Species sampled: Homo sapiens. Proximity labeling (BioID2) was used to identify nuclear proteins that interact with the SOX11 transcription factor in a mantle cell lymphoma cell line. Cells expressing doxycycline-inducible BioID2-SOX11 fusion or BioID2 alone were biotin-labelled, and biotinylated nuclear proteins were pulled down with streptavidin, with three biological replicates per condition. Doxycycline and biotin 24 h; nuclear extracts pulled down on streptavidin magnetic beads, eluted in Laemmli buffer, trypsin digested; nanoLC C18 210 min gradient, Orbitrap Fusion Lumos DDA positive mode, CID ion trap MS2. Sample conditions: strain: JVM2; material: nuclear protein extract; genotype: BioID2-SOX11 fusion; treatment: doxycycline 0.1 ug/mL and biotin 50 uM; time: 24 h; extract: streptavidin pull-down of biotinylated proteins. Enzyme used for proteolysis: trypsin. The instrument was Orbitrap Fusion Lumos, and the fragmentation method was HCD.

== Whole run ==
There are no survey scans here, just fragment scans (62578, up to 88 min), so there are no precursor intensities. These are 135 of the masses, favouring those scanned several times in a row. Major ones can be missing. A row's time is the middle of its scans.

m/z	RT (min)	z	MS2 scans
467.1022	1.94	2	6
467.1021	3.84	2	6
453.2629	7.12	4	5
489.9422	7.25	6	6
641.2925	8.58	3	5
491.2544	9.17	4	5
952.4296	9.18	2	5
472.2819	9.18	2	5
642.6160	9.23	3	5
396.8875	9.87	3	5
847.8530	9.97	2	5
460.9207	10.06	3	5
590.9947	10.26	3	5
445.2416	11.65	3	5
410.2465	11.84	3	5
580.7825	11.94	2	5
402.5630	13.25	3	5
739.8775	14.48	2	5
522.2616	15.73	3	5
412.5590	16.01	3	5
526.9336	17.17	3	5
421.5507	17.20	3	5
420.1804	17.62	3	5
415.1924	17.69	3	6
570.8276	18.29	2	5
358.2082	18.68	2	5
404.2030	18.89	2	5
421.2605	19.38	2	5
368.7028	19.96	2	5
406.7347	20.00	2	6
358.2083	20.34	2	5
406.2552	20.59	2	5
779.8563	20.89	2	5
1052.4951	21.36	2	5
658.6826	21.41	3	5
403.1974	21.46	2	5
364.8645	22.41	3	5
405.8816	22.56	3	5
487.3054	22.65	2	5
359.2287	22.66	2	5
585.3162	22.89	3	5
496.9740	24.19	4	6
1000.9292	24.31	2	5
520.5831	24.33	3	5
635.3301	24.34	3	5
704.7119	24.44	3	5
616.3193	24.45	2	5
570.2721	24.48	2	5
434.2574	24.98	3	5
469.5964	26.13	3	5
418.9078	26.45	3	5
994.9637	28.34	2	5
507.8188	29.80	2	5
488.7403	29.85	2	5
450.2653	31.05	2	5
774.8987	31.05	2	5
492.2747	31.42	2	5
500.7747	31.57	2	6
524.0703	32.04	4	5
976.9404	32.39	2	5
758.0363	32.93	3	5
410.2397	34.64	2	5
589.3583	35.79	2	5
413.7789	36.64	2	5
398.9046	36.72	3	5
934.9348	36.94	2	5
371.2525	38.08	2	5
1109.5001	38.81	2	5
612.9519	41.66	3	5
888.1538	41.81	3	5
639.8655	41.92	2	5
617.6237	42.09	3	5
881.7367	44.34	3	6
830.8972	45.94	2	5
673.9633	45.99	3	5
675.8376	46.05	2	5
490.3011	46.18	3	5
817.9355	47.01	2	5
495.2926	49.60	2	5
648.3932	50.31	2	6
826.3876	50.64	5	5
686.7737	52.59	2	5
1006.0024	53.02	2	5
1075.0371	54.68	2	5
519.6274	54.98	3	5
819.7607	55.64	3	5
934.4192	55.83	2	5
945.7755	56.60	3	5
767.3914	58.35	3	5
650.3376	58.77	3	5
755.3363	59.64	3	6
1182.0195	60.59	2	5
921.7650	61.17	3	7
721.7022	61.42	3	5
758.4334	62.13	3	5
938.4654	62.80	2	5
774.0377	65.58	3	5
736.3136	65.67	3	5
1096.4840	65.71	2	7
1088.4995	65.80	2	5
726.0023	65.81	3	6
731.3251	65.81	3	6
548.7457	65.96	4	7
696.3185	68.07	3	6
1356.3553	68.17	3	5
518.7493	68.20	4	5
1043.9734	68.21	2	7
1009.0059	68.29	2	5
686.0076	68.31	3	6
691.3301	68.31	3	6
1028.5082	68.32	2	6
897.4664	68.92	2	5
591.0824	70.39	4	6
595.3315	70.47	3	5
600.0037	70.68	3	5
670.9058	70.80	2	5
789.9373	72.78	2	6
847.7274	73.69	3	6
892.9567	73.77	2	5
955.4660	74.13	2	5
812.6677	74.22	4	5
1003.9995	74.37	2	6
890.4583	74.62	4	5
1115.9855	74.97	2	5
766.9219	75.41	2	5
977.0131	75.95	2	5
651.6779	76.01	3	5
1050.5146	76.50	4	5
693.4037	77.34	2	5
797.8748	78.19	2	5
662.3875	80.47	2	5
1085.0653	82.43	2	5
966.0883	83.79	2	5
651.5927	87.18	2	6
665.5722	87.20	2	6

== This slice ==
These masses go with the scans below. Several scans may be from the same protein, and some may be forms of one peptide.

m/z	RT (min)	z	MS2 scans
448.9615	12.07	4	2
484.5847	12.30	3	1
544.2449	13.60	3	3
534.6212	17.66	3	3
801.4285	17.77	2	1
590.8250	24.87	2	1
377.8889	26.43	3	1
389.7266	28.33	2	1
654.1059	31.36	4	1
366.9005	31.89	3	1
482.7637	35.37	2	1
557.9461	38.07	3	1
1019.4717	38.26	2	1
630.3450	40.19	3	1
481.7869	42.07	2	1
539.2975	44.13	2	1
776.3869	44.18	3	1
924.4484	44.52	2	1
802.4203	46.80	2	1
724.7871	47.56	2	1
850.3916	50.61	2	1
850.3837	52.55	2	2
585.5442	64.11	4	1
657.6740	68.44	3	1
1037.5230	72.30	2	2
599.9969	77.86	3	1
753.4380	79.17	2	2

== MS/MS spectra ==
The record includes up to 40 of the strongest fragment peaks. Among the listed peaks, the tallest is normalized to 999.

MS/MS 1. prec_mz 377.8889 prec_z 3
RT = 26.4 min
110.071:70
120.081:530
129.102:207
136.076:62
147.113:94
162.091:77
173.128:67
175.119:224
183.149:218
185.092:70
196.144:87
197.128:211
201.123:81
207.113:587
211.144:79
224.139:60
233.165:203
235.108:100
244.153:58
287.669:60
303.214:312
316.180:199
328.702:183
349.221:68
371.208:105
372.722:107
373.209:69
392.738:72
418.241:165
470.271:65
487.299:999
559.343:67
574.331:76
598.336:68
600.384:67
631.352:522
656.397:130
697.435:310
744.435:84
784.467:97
Peak annotations:
y1	175.119
y2	303.214
y4	487.299
y4++	244.153
y5	600.384
y6	697.435
y6++	349.221
y7	784.467
y7++	392.738
b2	235.108
y4-NH3	470.271
a2	207.113
int(IS-CO)	173.128
int(PI-CO)	183.149
int(SP)	185.092
int(IS)	201.123
int(PI)	211.144
imm. F	120.081
ID: SFISPIPSKR (0.99)
From: Transcription factor 20 (TCF20, Q9UGU0)
Looks chimeric with: QIFLGGVDKR, charge 3, m/z 378.22; its peaks: y3 418.241, y5 574.331, y6 631.352, y7 744.435

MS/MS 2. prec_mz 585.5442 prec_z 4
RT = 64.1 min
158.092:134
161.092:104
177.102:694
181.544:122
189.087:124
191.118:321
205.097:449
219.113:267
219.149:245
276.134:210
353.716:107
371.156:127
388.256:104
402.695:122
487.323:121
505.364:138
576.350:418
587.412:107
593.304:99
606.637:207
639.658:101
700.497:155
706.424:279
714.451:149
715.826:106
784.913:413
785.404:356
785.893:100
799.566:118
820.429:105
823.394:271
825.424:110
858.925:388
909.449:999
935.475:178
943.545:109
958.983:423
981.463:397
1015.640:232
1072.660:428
Peak annotations:
y3	388.256
y4	487.323
y14++	858.925
y15++	909.449
y15+++	606.637
y16++	958.983
y16+++	639.658
b2	205.097
b3	276.134
a2	177.102
int(FA-CO)	191.118
int(FA)	219.113
ID: GFAFVTFDDHDSVDK[+58.0055]IVIQK (0.35)
From: Heterogeneous nuclear ribonucleoprotein A1 (HNRNPA1, P09651) (or a close relative), if the peptide is right

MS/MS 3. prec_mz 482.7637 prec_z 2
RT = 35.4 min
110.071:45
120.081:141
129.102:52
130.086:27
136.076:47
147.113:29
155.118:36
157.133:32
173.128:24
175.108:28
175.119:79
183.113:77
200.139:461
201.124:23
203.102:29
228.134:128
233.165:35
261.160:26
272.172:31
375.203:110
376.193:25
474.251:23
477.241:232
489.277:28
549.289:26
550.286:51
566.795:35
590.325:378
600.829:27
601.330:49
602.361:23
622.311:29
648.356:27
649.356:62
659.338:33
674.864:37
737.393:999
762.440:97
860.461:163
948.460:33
Peak annotations:
y1	175.119
y3	376.193
y4	477.241
y5	590.325
y6	737.393
b2	228.134
b3	375.203
a2	200.139
prec-NH3++	474.251
int(LF-CO)	233.165
int(LF)	261.160
imm. F	120.081
ID: NLFLTNSR (0.99)
From: Chromatin-remodeling ATPase INO80 (INO80, Q9ULG1)

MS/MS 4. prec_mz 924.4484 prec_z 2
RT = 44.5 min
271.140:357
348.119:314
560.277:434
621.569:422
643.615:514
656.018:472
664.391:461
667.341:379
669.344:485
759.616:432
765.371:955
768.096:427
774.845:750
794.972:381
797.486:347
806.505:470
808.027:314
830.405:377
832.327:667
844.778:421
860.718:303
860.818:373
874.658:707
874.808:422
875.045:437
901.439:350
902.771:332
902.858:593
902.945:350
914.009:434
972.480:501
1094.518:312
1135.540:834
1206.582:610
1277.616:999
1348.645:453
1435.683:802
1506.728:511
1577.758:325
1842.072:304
Peak annotations:
y6	667.341
y7	830.405
y8	901.439
y9	972.480
y10	1135.540
y11	1206.582
y12	1277.616
y13	1348.645
y14	1435.683
y15	1506.728
y16	1577.758
b4	271.140
ID: AGAAAASAAAYAAYGYNVSK (0.99)
From: Chromatin-remodeling ATPase INO80 (INO80, Q9ULG1)

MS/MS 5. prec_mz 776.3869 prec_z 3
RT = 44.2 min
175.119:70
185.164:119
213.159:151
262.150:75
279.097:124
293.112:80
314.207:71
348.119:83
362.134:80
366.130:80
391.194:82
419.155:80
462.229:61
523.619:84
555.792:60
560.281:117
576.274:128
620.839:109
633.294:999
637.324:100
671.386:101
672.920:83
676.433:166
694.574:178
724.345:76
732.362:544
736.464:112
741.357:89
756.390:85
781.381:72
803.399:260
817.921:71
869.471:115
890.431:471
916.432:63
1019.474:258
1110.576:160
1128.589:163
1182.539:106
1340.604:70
Peak annotations: no ion series assigned
ID: unidentified

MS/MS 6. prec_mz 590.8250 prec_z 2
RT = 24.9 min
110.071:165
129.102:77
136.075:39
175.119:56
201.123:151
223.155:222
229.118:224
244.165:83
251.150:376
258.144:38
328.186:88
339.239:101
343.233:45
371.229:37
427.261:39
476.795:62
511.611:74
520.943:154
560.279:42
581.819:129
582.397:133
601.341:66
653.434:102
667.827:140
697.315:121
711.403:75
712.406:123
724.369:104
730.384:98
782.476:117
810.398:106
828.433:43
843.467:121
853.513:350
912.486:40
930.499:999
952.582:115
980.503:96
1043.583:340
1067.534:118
Peak annotations:
y1	175.119
y5	601.341
y6	730.384
y7	843.467
y8	930.499
y9	1043.583
b2	251.150
y8-H2O	912.486
a2	223.155
prec-H2O++	581.819
imm. H	110.071
ID: HLSIEQLNAR (0.99)
From: Chromatin-remodeling ATPase INO80 (INO80, Q9ULG1)
Looks chimeric with: ISGLIYEETR, charge 2, m/z 590.81; its peaks: b2 201.123, b3 258.144, b4 371.229, y5 697.315, y6 810.398, y8 980.503, y9 1067.534

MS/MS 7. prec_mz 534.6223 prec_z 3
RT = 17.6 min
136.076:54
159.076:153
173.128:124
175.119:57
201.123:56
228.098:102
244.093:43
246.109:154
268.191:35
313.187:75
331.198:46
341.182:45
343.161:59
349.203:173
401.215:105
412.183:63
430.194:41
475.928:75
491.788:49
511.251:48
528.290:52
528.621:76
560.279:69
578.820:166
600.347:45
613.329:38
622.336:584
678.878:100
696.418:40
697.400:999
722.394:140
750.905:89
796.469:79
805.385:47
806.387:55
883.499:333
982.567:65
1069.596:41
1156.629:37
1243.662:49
Peak annotations:
y1	175.119
y3	401.215
y5	600.347
y6	697.400
y6++	349.203
y7	796.469
y8	883.499
y9	982.567
y9++	491.788
y10	1069.596
y11	1156.629
y11++	578.820
y12	1243.662
y12++	622.336
y13++	678.878
y14++	722.394
y15++	750.905
b2	159.076
b3	246.109
b9	806.387
y12-H2O++	613.329
b3-H2O	228.098
b4-H2O	341.182
prec-H2O+++	528.621
int(SI-CO)	173.128
int(SI)	201.123
ID: TGSISSSVSVPAKPER (0.99)
From: Zinc finger CCCH domain-containing protein 14 (ZC3H14, Q6PJT7)

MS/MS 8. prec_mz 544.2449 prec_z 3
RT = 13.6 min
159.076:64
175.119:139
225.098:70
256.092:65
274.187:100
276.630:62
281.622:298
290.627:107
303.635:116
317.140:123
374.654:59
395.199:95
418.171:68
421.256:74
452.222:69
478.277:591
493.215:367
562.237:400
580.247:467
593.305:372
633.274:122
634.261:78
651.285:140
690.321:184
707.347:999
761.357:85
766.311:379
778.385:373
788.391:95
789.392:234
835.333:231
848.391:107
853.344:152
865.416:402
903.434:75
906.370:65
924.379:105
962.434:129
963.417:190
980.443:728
Peak annotations:
y1	175.119
y2	274.187
y3	421.256
y4	478.277
y5	593.305
y6	707.347
y7	778.385
y8	865.416
y9	980.443
b2	225.098
b5	493.215
b6	580.247
b6++	290.627
b7	651.285
b8	766.311
b9	853.344
b10	924.379
y6-NH3	690.321
y7-NH3	761.357
y8-NH3	848.391
y9-H2O	962.434
y9-NH3	963.417
b6-H2O	562.237
b6-H2O++	281.622
b7-H2O	633.274
b7-NH3	634.261
b7-H2O++	317.140
b8-H2O++	374.654
b9-H2O	835.333
b9-H2O++	418.171
b10-H2O	906.370
int(SA)	159.076
ID: HSGPNSADSANDGFVR (0.99)
From: Heterogeneous nuclear ribonucleoprotein F (HNRNPF, P52597)

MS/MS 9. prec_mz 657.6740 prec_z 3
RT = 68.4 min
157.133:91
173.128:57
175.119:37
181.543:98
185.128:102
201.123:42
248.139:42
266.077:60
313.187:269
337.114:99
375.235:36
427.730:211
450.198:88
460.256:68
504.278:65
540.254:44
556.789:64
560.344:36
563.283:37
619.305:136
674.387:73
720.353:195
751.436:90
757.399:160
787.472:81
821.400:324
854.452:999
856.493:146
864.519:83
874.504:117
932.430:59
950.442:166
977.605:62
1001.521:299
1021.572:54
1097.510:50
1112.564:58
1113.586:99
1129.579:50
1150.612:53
Peak annotations:
y1	175.119
y3	375.235
y4	504.278
y5	619.305
y6	720.353
y7	821.400
y8	950.442
y9	1097.510
b4	560.344
b6	674.387
b7	787.472
b8	874.504
b9	1021.572
b10	1150.612
y8-H2O	932.430
y9-H2O++	540.254
b8-H2O	856.493
ID: K[+58.0055]LFIGGLSFETTDESLR (0.70)
From: Heterogeneous nuclear ribonucleoprotein A1 (HNRNPA1, P09651) (or a close relative), if the peptide is right

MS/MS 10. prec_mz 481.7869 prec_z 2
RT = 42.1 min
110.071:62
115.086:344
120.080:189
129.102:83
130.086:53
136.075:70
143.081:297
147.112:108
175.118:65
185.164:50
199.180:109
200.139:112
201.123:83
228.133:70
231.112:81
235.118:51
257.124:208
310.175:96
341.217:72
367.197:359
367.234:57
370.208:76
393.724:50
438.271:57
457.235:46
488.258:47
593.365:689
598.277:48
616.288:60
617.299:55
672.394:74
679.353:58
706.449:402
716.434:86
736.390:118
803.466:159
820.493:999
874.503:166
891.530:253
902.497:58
Peak annotations:
y1	147.112
y2	310.175
y3	367.197
y5	593.365
y6	706.449
y7	820.493
y8	891.530
b2	143.081
b3	257.124
b4	370.208
y1-H2O	129.102
y1-NH3	130.086
y7-NH3	803.466
y8-NH3	874.503
a2	115.086
int(NL-CO)	200.139
int(NL)	228.133
int(NLL)	341.217
imm. Y	136.075
ID: AANLLLGYK (0.99)
From: Serine/threonine-protein kinase VRK2 (VRK2, Q86Y07)

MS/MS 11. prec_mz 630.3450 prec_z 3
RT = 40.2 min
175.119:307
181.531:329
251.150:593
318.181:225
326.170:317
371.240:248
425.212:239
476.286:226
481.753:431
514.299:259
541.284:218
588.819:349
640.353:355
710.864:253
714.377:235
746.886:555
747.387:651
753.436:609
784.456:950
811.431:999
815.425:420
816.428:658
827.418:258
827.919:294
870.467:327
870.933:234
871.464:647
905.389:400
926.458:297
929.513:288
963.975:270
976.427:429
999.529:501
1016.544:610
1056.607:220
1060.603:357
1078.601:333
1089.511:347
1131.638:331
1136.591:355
Peak annotations:
y1	175.119
y4	514.299
y6	714.377
y7	811.431
y8	926.458
y10	1136.591
b4	541.284
b5	640.353
b6	753.436
b9	1078.601
int(PLD)	326.170
ID: RQQQVLPLDPAEPEIR (0.99)
From: Retinoic acid-induced protein 1 (RAI1, Q7Z5J4)
Looks chimeric with: KAYLPQELLGK, charge 2, m/z 630.37; its peaks: b4 476.286, y7 784.456, b9 1056.607, y9 1060.603, y10 1131.638

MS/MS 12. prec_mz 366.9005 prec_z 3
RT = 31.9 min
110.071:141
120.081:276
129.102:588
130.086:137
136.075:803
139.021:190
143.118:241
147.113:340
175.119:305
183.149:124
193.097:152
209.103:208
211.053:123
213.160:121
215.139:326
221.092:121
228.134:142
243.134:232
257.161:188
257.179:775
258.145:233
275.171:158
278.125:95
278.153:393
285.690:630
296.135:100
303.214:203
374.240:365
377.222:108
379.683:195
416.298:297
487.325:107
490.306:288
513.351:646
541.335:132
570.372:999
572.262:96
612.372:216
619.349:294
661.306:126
Peak annotations:
y1	147.113
y2	275.171
y3	374.240
y4	487.325
b5	541.335
b6	612.372
y1-H2O	129.102
y1-NH3	130.086
y2-H2O	257.161
y2-NH3	258.145
a2	143.118
ID: GLKLEAIVQK (0.99)
From: Retinoic acid-induced protein 1 (RAI1, Q7Z5J4) (or a close relative)

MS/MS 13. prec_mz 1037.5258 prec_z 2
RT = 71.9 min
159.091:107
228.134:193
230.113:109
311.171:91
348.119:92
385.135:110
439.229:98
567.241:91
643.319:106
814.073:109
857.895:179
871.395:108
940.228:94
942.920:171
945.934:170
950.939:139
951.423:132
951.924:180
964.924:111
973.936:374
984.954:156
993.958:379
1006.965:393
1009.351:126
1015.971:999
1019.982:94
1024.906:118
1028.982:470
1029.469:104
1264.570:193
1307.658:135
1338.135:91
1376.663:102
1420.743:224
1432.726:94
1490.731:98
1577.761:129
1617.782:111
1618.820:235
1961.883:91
Peak annotations: no ion series assigned
ID: no confident match

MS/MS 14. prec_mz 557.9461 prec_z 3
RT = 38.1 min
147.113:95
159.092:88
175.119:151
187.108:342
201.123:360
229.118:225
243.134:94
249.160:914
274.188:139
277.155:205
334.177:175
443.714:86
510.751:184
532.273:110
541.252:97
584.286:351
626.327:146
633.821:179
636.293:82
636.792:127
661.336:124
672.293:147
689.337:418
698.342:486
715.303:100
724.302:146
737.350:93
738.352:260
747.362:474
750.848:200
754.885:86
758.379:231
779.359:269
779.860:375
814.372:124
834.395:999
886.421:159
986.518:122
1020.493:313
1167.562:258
Peak annotations:
y1	175.119
y2	274.188
y4	532.273
y6	747.362
y7	834.395
y8	1020.493
y8++	510.751
y9	1167.562
y9++	584.286
y10++	633.821
y11++	698.342
y12++	754.885
b2	277.155
y11-H2O++	689.337
a2	249.160
int(EV-CO)	201.123
int(EV)	229.118
int(IE)	243.134
int(FK[+58.0055])	334.177
ID: YIEVFK[+58.0055]SSQEEVR (0.75)
From: Heterogeneous nuclear ribonucleoprotein F (HNRNPF, P52597), if the peptide is right

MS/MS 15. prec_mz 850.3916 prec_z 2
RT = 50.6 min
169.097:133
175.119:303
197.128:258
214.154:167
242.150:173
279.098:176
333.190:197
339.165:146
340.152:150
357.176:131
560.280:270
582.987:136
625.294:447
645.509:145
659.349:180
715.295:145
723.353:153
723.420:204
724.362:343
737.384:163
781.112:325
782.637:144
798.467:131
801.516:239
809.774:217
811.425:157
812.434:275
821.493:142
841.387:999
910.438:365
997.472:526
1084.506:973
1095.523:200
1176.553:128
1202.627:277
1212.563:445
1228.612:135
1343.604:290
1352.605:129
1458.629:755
Peak annotations:
y1	175.119
y3	333.190
y5	625.294
y6	724.362
y7	910.438
y8	997.472
y9	1084.506
y10	1212.563
y11	1343.604
y12	1458.629
b2	242.150
b3	357.176
b3-H2O	339.165
b3-NH3	340.152
a2	214.154
prec-H2O++	841.387
ID: QLDMQSSWVYETGR (0.99)
From: Zinc finger CCCH domain-containing protein 14 (ZC3H14, Q6PJT7)

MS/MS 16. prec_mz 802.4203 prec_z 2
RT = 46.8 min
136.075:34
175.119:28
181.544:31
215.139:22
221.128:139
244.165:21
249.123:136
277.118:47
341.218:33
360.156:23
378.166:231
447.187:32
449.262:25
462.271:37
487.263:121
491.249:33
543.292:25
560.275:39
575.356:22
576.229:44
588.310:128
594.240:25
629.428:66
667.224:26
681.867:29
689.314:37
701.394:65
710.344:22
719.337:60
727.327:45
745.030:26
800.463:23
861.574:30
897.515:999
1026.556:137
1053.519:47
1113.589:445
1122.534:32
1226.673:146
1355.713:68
Peak annotations:
y1	175.119
y4	487.263
y5	588.310
y6	701.394
y7	800.463
y8	897.515
y8++	449.262
y9	1026.556
y10	1113.589
y11	1226.673
y12	1355.713
b2	249.123
b3	378.166
b4	491.249
b3-H2O	360.156
b5-H2O	560.275
b6-H2O	689.314
a2	221.128
int(IT)	215.139
int(FE)	277.118
ID: TFEISEPVITPSQR (0.99)
From: Non-structural maintenance of chromosomes element 4 homolog A (NSMCE4A, Q9NXX6)

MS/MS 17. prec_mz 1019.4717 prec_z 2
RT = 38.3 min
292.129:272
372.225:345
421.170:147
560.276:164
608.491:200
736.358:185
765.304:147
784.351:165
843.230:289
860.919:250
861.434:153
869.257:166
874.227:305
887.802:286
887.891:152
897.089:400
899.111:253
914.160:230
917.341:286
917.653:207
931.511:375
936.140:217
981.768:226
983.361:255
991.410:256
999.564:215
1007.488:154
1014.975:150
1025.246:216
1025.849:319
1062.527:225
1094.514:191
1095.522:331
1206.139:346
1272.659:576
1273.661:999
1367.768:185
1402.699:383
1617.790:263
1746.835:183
Peak annotations:
y3	372.225
y11	1273.661
y12	1402.699
y14	1617.790
y15	1746.835
b2	292.129
b3	421.170
b6	765.304
ID: YQESQEPLN[+0.9840]EVNSFPQK (0.15) / YQESQEPLNEVN[+0.9840]SFPQK (0.15)
Too few site-determining ions to place the modification firmly.
From: Serine/threonine-protein kinase VRK2 (VRK2, Q86Y07), if the peptide is right

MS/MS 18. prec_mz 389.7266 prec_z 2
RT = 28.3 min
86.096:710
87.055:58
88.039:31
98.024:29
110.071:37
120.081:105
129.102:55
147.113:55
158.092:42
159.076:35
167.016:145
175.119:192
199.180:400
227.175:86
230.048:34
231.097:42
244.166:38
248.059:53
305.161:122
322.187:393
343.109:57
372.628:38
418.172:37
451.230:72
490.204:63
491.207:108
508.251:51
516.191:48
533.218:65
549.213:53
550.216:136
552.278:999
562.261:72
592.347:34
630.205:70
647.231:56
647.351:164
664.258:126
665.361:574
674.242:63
Peak annotations:
y1	147.113
y6	665.361
y1-H2O	129.102
y6-H2O	647.351
imm. L/I	86.096
imm. F	120.081
ID: LSVQGFK (0.75)
From: Inositol hexakisphosphate kinase 2 (IP6K2, Q9UHH9), if the peptide is right

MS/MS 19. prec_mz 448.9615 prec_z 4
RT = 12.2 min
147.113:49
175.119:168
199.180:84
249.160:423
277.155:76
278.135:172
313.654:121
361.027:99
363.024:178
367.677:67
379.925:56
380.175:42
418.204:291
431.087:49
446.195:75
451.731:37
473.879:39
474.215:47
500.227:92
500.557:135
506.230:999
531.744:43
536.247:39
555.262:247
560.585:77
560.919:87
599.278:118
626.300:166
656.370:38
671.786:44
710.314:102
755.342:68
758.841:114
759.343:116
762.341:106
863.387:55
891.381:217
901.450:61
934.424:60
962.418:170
Peak annotations:
y1	175.119
y3	418.204
y4	555.262
y4++	278.135
y5	626.300
y5++	313.654
y6	755.342
y11++	710.314
y11+++	473.879
y12++	758.841
y12+++	506.230
y12++++	379.925
y13+++	560.585
b2	277.155
a2	249.160
int(PSREE)	599.278
int(PSREEY)	762.341
y12++++ isotope	380.175
y11+++ isotope	474.215
y13+++ isotope	560.919
y12++ isotope	759.343
ID: IYPSREEYEAHQDR (0.99)
From: E3 ubiquitin-protein ligase RING1 (RING1, Q06587)

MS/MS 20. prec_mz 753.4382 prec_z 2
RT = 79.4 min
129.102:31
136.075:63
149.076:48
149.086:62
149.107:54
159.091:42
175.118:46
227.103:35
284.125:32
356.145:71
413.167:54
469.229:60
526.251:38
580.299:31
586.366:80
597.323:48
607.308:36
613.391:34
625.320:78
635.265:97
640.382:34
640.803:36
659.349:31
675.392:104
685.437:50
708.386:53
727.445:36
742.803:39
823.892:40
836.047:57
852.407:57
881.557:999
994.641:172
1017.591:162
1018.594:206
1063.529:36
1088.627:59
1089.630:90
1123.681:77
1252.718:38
Peak annotations:
y1	175.118
y5	586.366
y6	685.437
y8	881.557
y9	994.641
y10	1123.681
y11	1252.718
y12++	675.392
b6	625.320
b6-H2O	607.308
a2	129.102
a6	597.323
int(PE)	227.103
int(GPE)	284.125
int(PEE)	356.145
int(GPEE)	413.167
int(PEEL)	469.229
ID: VGPEELPVVGQLLR (0.99)
From: Testis-expressed protein 10 (TEX10, Q9NXF1)

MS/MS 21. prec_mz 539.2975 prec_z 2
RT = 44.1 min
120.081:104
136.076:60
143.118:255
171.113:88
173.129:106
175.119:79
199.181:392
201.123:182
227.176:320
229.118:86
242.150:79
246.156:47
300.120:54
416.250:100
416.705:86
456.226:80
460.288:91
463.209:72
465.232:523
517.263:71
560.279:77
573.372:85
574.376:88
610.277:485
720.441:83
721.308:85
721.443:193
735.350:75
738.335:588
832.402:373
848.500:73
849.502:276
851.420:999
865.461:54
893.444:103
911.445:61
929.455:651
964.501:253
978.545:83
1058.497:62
Peak annotations:
y1	175.119
y3	463.209
y4	610.277
y5	738.335
y6	851.420
y7	964.501
b2	227.176
y5-NH3	721.308
a2	199.181
int(LQ)	242.150
imm. F	120.081
ID: ILLQFQC[+57.0215]R (0.99)
From: Chromatin-remodeling ATPase INO80 (INO80, Q9ULG1)
Looks chimeric with: VEQFLTIAR, charge 2, m/z 538.81; its peaks: b2 229.118, y2 246.156, y4 460.288, y5 573.372, y6 720.441, y7 848.500

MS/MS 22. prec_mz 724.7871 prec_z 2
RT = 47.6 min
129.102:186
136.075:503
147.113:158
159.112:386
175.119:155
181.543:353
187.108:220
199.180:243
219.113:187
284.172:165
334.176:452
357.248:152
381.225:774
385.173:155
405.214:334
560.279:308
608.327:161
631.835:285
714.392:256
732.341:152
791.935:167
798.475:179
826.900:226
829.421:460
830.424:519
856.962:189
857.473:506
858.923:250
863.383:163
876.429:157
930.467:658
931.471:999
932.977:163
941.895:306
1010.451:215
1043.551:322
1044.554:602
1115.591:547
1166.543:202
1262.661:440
Peak annotations: no ion series assigned
ID: unidentified

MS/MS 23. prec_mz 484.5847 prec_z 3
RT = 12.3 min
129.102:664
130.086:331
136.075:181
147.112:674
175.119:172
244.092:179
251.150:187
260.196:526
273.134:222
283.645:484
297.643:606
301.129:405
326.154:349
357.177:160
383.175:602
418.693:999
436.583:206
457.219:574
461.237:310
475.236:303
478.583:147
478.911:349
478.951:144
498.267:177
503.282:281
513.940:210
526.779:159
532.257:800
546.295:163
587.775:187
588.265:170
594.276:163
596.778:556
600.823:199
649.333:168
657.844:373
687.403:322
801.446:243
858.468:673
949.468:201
Peak annotations:
y1	147.112
y2	260.196
y4	503.282
y6	687.403
y7	801.446
y8	858.468
y9++	498.267
y10++	526.779
y12++	657.844
b2	301.129
b4	457.219
b5	594.276
b5++	297.643
b6++	326.154
b7++	383.175
b8++	418.693
b9	949.468
b9++	475.236
b10++	532.257
b11++	596.778
y1-H2O	129.102
y1-NH3	130.086
y12-NH3++	649.333
b11-H2O++	587.775
b11-NH3++	588.265
a2	273.134
prec-H2O+++	478.583
prec-NH3+++	478.911
int(NE)	244.092
int(INE)	357.177
imm. Y	136.075
ID: HYVGHGNAINELK (0.99)
From: Polycomb protein EED (EED, O75530)

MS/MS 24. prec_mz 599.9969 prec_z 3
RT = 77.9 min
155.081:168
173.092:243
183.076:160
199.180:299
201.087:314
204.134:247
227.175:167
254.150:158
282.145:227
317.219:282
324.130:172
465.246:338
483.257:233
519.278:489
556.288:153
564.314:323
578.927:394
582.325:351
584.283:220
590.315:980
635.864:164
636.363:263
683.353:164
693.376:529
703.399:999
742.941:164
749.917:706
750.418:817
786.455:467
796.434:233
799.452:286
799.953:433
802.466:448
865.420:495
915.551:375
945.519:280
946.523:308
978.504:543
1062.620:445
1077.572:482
Peak annotations:
y2	204.134
y3	317.219
y5	519.278
y6	590.315
y7	703.399
y8	802.466
y9	915.551
y10	1062.620
y12++	635.864
y13++	693.376
y14++	749.917
y15++	799.452
b2	201.087
b2-H2O	183.076
b3-H2O	282.145
b8-H2O	865.420
b9-H2O	978.504
b10-H2O	1077.572
a2	173.092
int(DAH)	324.130
y14++ isotope	750.418
y15++ isotope	799.953
ID: EAVLDAHFLVLASDLGK (0.99)
From: Non-structural maintenance of chromosomes element 4 homolog A (NSMCE4A, Q9NXX6)

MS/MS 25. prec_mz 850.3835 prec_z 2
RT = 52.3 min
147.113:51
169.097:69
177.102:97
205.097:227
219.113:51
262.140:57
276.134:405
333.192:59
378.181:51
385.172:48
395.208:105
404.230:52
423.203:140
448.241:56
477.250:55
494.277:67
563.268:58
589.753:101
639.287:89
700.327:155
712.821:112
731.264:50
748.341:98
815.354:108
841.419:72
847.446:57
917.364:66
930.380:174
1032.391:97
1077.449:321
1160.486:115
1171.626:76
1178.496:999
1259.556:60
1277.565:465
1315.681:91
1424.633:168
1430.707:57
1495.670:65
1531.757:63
Peak annotations:
y1	147.113
y2	262.140
y4	448.241
y5	563.268
y6	700.327
y7	815.354
y8	930.380
y9	1077.449
y10	1178.496
y10++	589.753
y11	1277.565
y11++	639.287
y12	1424.633
y12++	712.821
y13	1495.670
y13++	748.341
b2	205.097
b3	276.134
b4	423.203
y10-H2O	1160.486
y11-H2O	1259.556
a2	177.102
a4	395.208
int(FA)	219.113
ID: GFAFVTFDDHDSVDK (0.99)
From: Heterogeneous nuclear ribonucleoprotein A1 (HNRNPA1, P09651) (or a close relative)

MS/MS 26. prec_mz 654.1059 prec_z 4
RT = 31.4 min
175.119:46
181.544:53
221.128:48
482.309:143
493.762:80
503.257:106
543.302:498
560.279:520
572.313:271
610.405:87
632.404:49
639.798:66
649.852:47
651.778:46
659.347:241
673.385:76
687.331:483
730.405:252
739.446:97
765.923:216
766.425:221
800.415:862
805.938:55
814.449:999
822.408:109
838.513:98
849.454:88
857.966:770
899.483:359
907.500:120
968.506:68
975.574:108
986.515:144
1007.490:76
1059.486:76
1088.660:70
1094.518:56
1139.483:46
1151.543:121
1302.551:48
Peak annotations:
y1	175.119
y4	482.309
y5	610.405
y6	739.446
y7	838.513
y8	975.574
y9	1088.660
y11++	673.385
y12++	730.405
y13++	765.923
y14++	814.449
y14+++	543.302
y15++	857.966
y16++	907.500
b7	687.331
b8	800.415
b9	899.483
b10	986.515
b10++	493.762
y14-NH3++	805.938
y15-NH3++	849.454
b10-H2O	968.506
prec-NH3++++	649.852
y13++ isotope	766.425
ID: KGEVASDLVSPANQELHVEKPLPR (0.99)
From: Transcription factor 20 (TCF20, Q9UGU0)
Looks chimeric with: NAHSATTWSGQYVGGAEAR, charge 3, m/z 654.97; its peaks: y5 503.257, y6 560.279, y7 659.347, y8 822.408, y10 1007.490, y11 1094.518

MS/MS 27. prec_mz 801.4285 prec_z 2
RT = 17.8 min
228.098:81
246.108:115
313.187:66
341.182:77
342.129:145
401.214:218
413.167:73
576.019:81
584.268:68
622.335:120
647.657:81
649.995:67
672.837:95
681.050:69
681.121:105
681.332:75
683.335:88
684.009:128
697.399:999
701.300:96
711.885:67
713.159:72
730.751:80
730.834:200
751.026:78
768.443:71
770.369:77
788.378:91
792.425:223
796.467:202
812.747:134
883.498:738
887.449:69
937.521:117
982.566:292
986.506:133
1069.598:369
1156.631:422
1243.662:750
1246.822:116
The same neutral mass as scan 7, in a different charge state and at about the same time. Shared peaks include that scan's y6, y7, y8, y9, y10, y11, y12 and y12++.
Peak annotations:
y3	401.214
y6	697.399
y7	796.467
y8	883.498
y9	982.566
y10	1069.598
y11	1156.631
y12	1243.662
y12++	622.335
b3	246.108
b3-H2O	228.098
b4-H2O	341.182
b9-H2O	788.378
b10-H2O	887.449
prec-H2O++	792.425
ID: TGSISSSVSVPAKPER (0.99)
From: Zinc finger CCCH domain-containing protein 14 (ZC3H14, Q6PJT7)

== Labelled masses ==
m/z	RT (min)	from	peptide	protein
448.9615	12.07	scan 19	IYPSREEYEAHQDR	RING1
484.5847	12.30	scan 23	HYVGHGNAINELK	EED
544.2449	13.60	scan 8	HSGPNSADSANDGFVR	HNRNPF
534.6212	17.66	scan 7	TGSISSSVSVPAKPER	ZC3H14
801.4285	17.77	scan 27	TGSISSSVSVPAKPER	ZC3H14
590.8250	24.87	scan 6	HLSIEQLNAR	INO80
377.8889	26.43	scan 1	SFISPIPSKR	TCF20
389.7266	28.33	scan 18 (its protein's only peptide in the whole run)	LSVQGFK (uncertain)	IP6K2, if the peptide is right (rests on one peptide)
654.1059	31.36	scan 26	KGEVASDLVSPANQELHVEKPLPR	TCF20
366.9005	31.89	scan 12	GLKLEAIVQK	RAI1 (or a close relative)
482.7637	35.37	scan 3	NLFLTNSR	INO80
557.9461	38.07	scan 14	YIEVFK[+58.0055]SSQEEVR (uncertain)	HNRNPF, if the peptide is right
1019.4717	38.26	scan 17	YQESQEPLN[+0.9840]EVNSFPQK (only a guess)	VRK2, if the peptide is right
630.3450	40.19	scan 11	RQQQVLPLDPAEPEIR	RAI1
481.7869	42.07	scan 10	AANLLLGYK	VRK2
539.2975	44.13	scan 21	ILLQFQC[+57.0215]R	INO80
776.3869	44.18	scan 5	unknown	-
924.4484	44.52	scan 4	AGAAAASAAAYAAYGYNVSK	INO80
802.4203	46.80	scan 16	TFEISEPVITPSQR	NSMCE4A
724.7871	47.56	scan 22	unknown	-
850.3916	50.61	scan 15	QLDMQSSWVYETGR	ZC3H14
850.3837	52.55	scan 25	GFAFVTFDDHDSVDK	HNRNPA1 (or a close relative)
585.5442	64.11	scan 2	GFAFVTFDDHDSVDK[+58.0055]IVIQK (only a guess)	HNRNPA1 (or a close relative), if the peptide is right
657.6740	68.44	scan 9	K[+58.0055]LFIGGLSFETTDESLR (uncertain)	HNRNPA1 (or a close relative), if the peptide is right
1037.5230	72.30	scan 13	unknown	-
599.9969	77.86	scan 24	EAVLDAHFLVLASDLGK	NSMCE4A
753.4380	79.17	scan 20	VGPEELPVVGQLLR	TEX10

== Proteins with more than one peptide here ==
- Scans 1 and 26: 2 peptides of Transcription factor 20 (TCF20, Q9UGU0). These scans cover residues 1259-1268 and 1409-1432 of its 1960 residues.
- Scans 3, 4, 6 and 21: 4 peptides of Chromatin-remodeling ATPase INO80 (INO80, Q9ULG1). These scans cover residues 267-276, 301-308, 667-674 and 1465-1484 of its 1556 residues.
- Scans 7, 15 and 27: 2 peptides of Zinc finger CCCH domain-containing protein 14 (ZC3H14, Q6PJT7). These scans cover residues 246-259 and 325-340 of its 736 residues.
- Scans 11 and 12: 2 peptides of Retinoic acid-induced protein 1 (RAI1, Q7Z5J4). These scans cover residues 1326-1335 and 1561-1576 of its 1906 residues. 1 of the peptides could also come from a close relative.
- Scans 16 and 24: 2 peptides of Non-structural maintenance of chromosomes element 4 homolog A (NSMCE4A, Q9NXX6). These scans cover residues 129-145 and 366-379 of its 385 residues.